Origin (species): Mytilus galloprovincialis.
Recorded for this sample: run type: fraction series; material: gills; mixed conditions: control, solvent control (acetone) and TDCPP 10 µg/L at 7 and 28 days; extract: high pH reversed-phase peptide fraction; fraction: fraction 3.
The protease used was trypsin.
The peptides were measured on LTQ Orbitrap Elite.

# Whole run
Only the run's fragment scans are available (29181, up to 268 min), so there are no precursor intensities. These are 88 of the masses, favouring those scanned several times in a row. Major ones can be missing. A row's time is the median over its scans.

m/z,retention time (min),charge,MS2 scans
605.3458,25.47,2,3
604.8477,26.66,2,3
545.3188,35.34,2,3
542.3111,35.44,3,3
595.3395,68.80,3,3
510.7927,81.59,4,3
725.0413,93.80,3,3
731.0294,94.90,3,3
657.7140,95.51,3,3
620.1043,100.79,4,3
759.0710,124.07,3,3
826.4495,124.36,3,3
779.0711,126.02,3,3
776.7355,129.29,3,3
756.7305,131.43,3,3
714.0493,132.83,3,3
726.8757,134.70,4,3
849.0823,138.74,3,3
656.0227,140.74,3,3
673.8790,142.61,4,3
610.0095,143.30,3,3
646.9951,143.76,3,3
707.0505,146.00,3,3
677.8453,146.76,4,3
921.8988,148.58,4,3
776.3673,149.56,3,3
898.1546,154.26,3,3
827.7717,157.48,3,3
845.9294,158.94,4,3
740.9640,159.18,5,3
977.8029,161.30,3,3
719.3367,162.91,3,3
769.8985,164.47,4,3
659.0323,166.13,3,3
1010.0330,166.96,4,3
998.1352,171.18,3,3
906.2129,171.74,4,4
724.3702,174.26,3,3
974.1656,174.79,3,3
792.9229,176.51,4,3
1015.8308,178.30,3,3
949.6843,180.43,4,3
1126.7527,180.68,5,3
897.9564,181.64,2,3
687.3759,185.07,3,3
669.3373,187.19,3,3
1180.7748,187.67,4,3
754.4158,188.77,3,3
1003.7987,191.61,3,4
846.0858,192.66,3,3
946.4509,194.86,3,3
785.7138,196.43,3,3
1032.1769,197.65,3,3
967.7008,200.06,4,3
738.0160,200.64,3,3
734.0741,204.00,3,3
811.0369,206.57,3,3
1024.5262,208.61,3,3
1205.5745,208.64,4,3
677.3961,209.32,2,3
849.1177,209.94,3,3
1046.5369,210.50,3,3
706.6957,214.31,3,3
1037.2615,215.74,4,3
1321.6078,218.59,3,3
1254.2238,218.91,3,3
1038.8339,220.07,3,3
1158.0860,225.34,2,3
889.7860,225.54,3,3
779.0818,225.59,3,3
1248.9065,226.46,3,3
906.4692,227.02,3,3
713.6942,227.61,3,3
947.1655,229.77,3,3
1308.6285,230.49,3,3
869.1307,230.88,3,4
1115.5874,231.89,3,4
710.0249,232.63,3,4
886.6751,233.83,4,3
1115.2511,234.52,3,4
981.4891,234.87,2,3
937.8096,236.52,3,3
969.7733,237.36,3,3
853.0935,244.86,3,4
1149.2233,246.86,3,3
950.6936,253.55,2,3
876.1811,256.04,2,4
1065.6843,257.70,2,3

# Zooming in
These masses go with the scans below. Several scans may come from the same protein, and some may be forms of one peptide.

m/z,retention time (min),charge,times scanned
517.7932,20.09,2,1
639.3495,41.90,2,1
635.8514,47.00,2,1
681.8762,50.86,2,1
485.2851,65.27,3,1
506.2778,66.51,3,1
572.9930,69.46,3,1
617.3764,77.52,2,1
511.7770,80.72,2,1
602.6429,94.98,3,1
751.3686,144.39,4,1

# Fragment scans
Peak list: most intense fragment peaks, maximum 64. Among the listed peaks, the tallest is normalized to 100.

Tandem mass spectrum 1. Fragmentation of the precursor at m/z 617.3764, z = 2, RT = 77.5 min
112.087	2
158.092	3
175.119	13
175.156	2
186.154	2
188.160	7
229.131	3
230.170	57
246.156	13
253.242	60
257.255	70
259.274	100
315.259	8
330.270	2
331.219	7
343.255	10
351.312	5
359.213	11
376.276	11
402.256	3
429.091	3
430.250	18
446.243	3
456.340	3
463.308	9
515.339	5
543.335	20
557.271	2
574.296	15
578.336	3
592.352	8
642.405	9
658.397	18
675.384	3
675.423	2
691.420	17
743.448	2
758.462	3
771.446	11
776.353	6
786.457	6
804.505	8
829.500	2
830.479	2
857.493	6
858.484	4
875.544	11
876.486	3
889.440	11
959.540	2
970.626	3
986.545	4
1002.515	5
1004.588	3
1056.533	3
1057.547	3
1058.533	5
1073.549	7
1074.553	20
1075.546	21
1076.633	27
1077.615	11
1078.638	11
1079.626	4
Rank 1: [TMT6plex]-EAIVESK[TMT6plex] (high)
What each peak is:
* 376.28 = y(1) +K[TMT6plex]
* 463.31 = y(2) +S
* 592.35 = y(3) +E
* 691.42 = y(4) +V
* 804.51 = y(5) +I
* 875.54 = y(6) +A
* 359.21 = b(1) +[TMT6plex]-E
* 430.25 = b(2) +A
* 543.34 = b(3) +I
* 642.41 = b(4) +V
* 771.45 = b(5) +E
* 858.48 = b(6) +S
* 331.22 = a(1)
* 402.26 = a(2)
* 515.34 = a(3)
* 743.45 = a(5)
* 830.48 = a(6)
* 230.17 = tag ion

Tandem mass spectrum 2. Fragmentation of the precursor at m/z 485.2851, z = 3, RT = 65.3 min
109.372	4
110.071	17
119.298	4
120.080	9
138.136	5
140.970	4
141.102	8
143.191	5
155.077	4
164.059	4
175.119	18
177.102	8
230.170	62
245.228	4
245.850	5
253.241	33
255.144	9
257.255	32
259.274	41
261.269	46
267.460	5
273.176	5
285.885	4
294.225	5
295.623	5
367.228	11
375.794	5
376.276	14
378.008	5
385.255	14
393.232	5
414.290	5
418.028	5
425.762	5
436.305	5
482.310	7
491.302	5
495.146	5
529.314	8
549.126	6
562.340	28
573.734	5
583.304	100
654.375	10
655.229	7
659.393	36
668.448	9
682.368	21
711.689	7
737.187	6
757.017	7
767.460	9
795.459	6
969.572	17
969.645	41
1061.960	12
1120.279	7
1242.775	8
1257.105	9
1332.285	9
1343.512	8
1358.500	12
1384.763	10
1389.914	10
Rank 1: [TMT6plex]-HTDVIPADK[TMT6plex] (high)
What each peak is:
* 376.28 = y(1) +K[TMT6plex]
* 491.30 = y(2) +D
* 562.34 = y(3) +A
* 659.39 = y(4) +P
* 367.23 = b(1) +[TMT6plex]-H
* 583.30 = b(3) +TD
* 682.37 = b(4) +V
* 795.46 = b(5) +I
* 654.38 = a(4)
* 767.46 = a(5)
* 110.07 = imm H
* 230.17 = tag ion

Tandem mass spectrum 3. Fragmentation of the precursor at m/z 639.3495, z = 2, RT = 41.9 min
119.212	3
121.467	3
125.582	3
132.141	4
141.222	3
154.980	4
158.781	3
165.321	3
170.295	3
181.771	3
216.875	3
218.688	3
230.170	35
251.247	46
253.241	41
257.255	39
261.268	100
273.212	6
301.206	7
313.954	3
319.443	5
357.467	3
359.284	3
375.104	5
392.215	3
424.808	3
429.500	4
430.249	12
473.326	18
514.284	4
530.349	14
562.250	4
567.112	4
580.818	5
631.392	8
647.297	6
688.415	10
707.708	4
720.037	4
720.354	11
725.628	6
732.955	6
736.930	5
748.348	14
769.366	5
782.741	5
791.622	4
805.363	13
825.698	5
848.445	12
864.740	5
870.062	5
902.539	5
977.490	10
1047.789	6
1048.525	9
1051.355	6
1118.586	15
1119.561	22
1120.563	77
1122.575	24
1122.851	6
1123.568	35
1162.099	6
Rank 1: [TMT6plex]-AEC[Carbamidomethyl]GTGPK[TMT6plex] (high)
What each peak is:
* 473.33 = y(2) +PK[TMT6plex]
* 530.35 = y(3) +G
* 631.39 = y(4) +T
* 688.42 = y(5) +G
* 848.45 = y(6) +C[Carbamidomethyl]
* 977.49 = y(7) +E
* 301.21 = b(1) +[TMT6plex]-A
* 430.25 = b(2) +E
* 647.30 = b(4) +C[Carbamidomethyl]G
* 748.35 = b(5) +T
* 805.36 = b(6) +G
* 273.21 = a(1)
* 720.35 = a(5)
* 230.17 = tag ion

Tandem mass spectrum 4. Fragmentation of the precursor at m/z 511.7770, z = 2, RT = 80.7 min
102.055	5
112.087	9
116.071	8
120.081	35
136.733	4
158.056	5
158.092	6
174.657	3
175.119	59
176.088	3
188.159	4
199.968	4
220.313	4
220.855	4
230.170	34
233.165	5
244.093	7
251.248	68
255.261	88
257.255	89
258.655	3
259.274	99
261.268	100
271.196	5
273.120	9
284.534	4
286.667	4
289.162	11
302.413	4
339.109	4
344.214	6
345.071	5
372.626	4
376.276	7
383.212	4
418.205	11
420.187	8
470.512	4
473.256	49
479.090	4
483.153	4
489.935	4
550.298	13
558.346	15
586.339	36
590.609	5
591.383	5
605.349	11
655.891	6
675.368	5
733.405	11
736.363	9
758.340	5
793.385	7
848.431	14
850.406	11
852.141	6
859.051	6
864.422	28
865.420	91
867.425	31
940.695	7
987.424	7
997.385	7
Rank 1: [TMT6plex]-GGELFDR (fairly high)
What each peak is:
* 175.12 = y(1) +R
* 550.30 = y(4) +LFD
* 736.36 = y(6) +GE
* 344.21 = b(2) +[TMT6plex]-GG
* 473.26 = b(3) +E
* 586.34 = b(4) +L
* 733.41 = b(5) +F
* 848.43 = b(6) +D
* 158.09 = y(1)-NH3
* 273.12 = y(2)-NH3
* 420.19 = y(3)-NH3
* 558.35 = a(4)
* 102.06 = imm E
* 112.09 = imm R-NH3
* 120.08 = imm F
* 230.17 = tag ion

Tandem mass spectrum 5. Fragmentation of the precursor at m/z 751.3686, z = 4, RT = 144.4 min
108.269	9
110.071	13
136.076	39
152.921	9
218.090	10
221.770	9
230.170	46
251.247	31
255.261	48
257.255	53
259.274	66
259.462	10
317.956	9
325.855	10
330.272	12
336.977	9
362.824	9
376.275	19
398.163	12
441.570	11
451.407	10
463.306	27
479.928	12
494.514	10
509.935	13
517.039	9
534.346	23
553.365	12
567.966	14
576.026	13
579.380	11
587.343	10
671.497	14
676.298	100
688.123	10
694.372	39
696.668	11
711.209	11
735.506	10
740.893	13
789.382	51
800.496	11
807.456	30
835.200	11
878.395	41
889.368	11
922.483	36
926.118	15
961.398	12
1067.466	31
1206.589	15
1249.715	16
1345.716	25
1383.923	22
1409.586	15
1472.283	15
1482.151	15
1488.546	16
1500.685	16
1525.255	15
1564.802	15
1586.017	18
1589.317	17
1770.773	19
Rank 1: [TMT6plex]-ESDDIYDMC[Carbamidomethyl]K[TMT6plex]VEHDLC[Carbamidomethyl]ASK[TMT6plex] (high)
What each peak is:
* 376.28 = y(1) +K[TMT6plex]
* 463.31 = y(2) +S
* 534.35 = y(3) +A
* 694.37 = y(4) +C[Carbamidomethyl]
* 807.46 = y(5) +L
* 922.48 = y(6) +D
* 676.30 = b(4)
* 789.38 = b(5) +I
* 1067.47 = b(7) +YD
* 110.07 = imm H
* 136.08 = imm Y
* 230.17 = tag ion

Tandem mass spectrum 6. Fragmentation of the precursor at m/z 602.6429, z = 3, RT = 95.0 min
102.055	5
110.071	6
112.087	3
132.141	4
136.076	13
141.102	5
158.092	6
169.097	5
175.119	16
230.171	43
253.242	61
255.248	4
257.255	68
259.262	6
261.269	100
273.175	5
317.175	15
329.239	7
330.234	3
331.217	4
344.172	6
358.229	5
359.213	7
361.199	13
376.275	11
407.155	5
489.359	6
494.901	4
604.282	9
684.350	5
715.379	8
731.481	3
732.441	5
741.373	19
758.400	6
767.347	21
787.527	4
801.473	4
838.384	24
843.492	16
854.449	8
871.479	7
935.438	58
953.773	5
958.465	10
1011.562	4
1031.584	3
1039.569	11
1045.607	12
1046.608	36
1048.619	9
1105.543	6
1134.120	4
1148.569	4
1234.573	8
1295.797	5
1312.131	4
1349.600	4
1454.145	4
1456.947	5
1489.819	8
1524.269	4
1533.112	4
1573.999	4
Rank 1: [TMT6plex]-GREEGLPAYNEWR (high)
What each peak is:
* 175.12 = y(1) +R
* 361.20 = y(2) +W
* 604.28 = y(4) +NE
* 767.35 = y(5) +Y
* 838.38 = y(6) +A
* 935.44 = y(7) +P
* 1105.54 = y(9) +GL
* 758.40 = b(5)
* 871.48 = b(6) +L
* 1039.57 = b(8) +PA
* 158.09 = y(1)-NH3
* 344.17 = y(2)-NH3
* 684.35 = b(4)-NH3
* 741.37 = b(5)-NH3
* 854.45 = b(6)-NH3
* 843.49 = a(6)
* 407.16 = YNE internal
* 102.06 = imm E
* 112.09 = imm R-NH3
* 136.08 = imm Y
* 230.17 = tag ion

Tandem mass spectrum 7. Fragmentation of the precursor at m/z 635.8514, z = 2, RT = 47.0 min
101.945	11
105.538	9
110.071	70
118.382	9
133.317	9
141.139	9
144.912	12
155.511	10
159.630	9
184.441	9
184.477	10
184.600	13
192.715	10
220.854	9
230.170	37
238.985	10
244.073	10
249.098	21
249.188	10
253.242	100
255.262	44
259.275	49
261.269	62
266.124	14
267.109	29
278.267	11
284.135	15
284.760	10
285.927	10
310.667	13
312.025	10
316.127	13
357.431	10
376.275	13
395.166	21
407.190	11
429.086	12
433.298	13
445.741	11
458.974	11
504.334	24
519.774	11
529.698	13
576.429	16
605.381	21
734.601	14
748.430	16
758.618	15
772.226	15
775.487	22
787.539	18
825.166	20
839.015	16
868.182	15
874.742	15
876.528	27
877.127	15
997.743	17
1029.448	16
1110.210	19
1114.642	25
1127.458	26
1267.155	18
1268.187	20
Rank 1: [Acetyl]-SHQTGITAGK[TMT6plex] (high)
What each peak is:
* 376.28 = y(1) +K[TMT6plex]
* 433.30 = y(2) +G
* 504.33 = y(3) +A
* 605.38 = y(4) +T
* 775.49 = y(6) +GI
* 876.53 = y(7) +T
* 267.11 = b(2) +[Acetyl]-SH
* 395.17 = b(3) +Q
* 249.10 = b(2)-H2O
* 110.07 = imm H
* 230.17 = tag ion

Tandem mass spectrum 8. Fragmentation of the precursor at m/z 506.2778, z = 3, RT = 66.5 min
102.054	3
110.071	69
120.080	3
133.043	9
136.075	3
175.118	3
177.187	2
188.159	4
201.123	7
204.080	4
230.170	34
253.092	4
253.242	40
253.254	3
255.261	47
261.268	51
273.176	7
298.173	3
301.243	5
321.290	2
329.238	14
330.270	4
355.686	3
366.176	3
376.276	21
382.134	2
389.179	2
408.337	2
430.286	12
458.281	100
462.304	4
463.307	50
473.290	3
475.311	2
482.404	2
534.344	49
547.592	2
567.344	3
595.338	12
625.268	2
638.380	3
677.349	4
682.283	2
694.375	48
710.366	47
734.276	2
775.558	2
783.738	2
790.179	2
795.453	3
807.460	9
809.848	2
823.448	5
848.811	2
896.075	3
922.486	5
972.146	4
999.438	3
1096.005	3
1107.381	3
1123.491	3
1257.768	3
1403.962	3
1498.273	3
Relative to scan 5, the neutral mass is about 1485.63 Da lighter. The peaks in common include that scan's y(1), y(2), y(3), y(4), y(5) and y(6).
Rank 1: [TMT6plex]-VEHDLC[Carbamidomethyl]ASK[TMT6plex] (high)
What each peak is:
* 376.28 = y(1) +K[TMT6plex]
* 463.31 = y(2) +S
* 534.34 = y(3) +A
* 694.38 = y(4) +C[Carbamidomethyl]
* 807.46 = y(5) +L
* 922.49 = y(6) +D
* 329.24 = b(1) +[TMT6plex]-V
* 458.28 = b(2) +E
* 595.34 = b(3) +H
* 298.17 = b(3)^2+
* 710.37 = b(4) +D
* 355.69 = b(4)^2+
* 823.45 = b(5) +L
* 677.35 = y(4)-NH3
* 301.24 = a(1)
* 430.29 = a(2)
* 567.34 = a(3)
* 795.45 = a(5)
* 253.09 = HD internal
* 366.18 = HDL internal
* 382.13 = EHD internal
* 102.05 = imm E
* 110.07 = imm H
* 133.04 = imm C(cam)
* 230.17 = tag ion

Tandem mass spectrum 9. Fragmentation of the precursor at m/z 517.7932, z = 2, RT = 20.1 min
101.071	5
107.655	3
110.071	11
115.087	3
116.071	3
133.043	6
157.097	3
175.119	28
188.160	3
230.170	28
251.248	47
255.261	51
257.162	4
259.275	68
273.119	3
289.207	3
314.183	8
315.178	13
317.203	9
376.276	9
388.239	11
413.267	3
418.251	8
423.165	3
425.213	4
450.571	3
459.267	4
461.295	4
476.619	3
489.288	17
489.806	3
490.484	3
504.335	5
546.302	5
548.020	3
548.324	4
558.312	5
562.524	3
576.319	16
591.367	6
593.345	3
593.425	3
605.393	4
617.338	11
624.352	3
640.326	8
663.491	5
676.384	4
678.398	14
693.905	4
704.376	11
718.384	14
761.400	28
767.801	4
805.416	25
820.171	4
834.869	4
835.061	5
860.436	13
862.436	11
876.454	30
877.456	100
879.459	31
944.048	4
Rank 1: [TMT6plex]-STASQGVR (high)
What each peak is:
* 175.12 = y(1) +R
* 459.27 = y(4) +QGV
* 546.30 = y(5) +S
* 617.34 = y(6) +A
* 718.38 = y(7) +T
* 317.20 = b(1) +[TMT6plex]-S
* 418.25 = b(2) +T
* 489.29 = b(3) +A
* 576.32 = b(4) +S
* 704.38 = b(5) +Q
* 761.40 = b(6) +G
* 257.16 = y(2)-NH3
* 314.18 = y(3)-NH3
* 558.31 = b(4)-H2O
* 289.21 = a(1)
* 461.30 = a(3)
* 548.32 = a(4)
* 676.38 = a(5)
* 273.12 = SQG internal
* 101.07 = imm Q
* 230.17 = tag ion

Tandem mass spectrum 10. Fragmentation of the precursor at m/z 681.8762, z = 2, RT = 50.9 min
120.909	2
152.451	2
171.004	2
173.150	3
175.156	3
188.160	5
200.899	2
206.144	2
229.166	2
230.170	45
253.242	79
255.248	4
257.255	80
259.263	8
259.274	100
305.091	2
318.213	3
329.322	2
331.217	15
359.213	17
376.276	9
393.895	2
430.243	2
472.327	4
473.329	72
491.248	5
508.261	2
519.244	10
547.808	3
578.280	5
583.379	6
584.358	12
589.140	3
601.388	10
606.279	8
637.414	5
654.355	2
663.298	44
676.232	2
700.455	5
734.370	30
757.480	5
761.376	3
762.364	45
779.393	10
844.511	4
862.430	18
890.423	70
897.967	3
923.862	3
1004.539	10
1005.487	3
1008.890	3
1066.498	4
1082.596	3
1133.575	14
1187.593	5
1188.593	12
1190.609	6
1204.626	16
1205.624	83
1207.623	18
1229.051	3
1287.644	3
Rank 1: [TMT6plex]-EC[Carbamidomethyl]SGVQPK[TMT6plex] (high)
What each peak is:
* 376.28 = y(1) +K[TMT6plex]
* 473.33 = y(2) +P
* 601.39 = y(3) +Q
* 700.46 = y(4) +V
* 757.48 = y(5) +G
* 844.51 = y(6) +S
* 1004.54 = y(7) +C[Carbamidomethyl]
* 359.21 = b(1) +[TMT6plex]-E
* 519.24 = b(2) +C[Carbamidomethyl]
* 606.28 = b(3) +S
* 663.30 = b(4) +G
* 762.36 = b(5) +V
* 890.42 = b(6) +Q
* 583.38 = y(3)-H2O
* 584.36 = y(3)-NH3
* 331.22 = a(1)
* 491.25 = a(2)
* 578.28 = a(3)
* 734.37 = a(5)
* 862.43 = a(6)
* 305.09 = C[Carbamidomethyl]SG internal
* 230.17 = tag ion

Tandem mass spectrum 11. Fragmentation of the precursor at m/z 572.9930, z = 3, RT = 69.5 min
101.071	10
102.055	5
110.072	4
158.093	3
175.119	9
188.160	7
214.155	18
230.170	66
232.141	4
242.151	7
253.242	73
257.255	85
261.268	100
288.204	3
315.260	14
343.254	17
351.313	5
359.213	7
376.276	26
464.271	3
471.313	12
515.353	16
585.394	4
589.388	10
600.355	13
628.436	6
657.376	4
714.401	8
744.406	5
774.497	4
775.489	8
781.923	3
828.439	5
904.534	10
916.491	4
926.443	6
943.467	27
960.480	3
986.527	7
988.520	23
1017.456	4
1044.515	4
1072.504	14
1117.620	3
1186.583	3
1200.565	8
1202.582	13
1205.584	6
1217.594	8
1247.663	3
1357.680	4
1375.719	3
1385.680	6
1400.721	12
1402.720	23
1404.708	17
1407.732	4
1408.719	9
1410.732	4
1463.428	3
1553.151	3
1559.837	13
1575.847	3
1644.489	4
Rank 1: [TMT6plex]-IQENNDELRK[TMT6plex] (high)
What each peak is:
* 376.28 = y(1) +K[TMT6plex]
* 774.50 = y(4) +ELR
* 1117.62 = y(7) +NND
* 343.25 = b(1) +[TMT6plex]-I
* 471.31 = b(2) +Q
* 600.36 = b(3) +E
* 714.40 = b(4) +N
* 828.44 = b(5) +N
* 943.47 = b(6) +D
* 1072.50 = b(7) +E
* 515.35 = y(2)-NH3
* 628.44 = y(3)-NH3
* 1357.68 = y(9)-NH3
* 926.44 = b(6)-NH3
* 315.26 = a(1)
* 1044.52 = a(7)
* 101.07 = imm Q
* 102.06 = imm E
* 230.17 = tag ion

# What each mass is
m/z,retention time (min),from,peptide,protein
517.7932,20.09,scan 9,[TMT6plex]-STASQGVR,NADH dehydrogenase [ubiquinone] 1 alpha subcomplex subunit 2 (A0A8B6D4K7)
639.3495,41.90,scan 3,[TMT6plex]-AEC[Carbamidomethyl]GTGPK[TMT6plex],Anamorsin homolog (A0A8B6D0Q2)
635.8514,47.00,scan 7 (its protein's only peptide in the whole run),[Acetyl]-SHQTGITAGK[TMT6plex],Twinfilin (A0A8B6FGA4) (rests on one peptide)
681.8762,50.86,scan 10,[TMT6plex]-EC[Carbamidomethyl]SGVQPK[TMT6plex],NADH dehydrogenase [ubiquinone] 1 alpha subcomplex subunit 2 (A0A8B6D4K7)
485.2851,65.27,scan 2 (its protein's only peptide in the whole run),[TMT6plex]-HTDVIPADK[TMT6plex],Intraflagellar transport protein 172 (A0A8B6GRL5) (rests on one peptide)
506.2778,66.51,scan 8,[TMT6plex]-VEHDLC[Carbamidomethyl]ASK[TMT6plex],Uncharacterized protein (A0A8B6E3I9)
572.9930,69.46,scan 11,[TMT6plex]-IQENNDELRK[TMT6plex],Tropomodulin (A0A8B6EPT1)
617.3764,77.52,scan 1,[TMT6plex]-EAIVESK[TMT6plex],Protein kinase domain-containing protein (A0A8B6DPF9)
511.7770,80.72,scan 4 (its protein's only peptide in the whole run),[TMT6plex]-GGELFDR,non-specific serine/threonine protein kinase (A0A8B6EEP5) (rests on one peptide)
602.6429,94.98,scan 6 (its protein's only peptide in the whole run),[TMT6plex]-GREEGLPAYNEWR,Peroxidase (A0A8B6GSJ9) (rests on one peptide)
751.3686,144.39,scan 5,[TMT6plex]-ESDDIYDMC[Carbamidomethyl]K[TMT6plex]VEHDLC[Carbamidomethyl]ASK[TMT6plex],Uncharacterized protein (A0A8B6E3I9)

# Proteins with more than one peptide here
- Scans 5 and 8: 2 peptides of Uncharacterized protein (MGAL_10B006037, A0A8B6E3I9). These scans cover residues 101-119 of its 130 residues.
- Scans 9 and 10: 2 peptides of NADH dehydrogenase [ubiquinone] 1 alpha subcomplex subunit 2 (MGAL_10B011234, A0A8B6D4K7). These scans cover residues 24-31 and 54-61 of its 95 residues.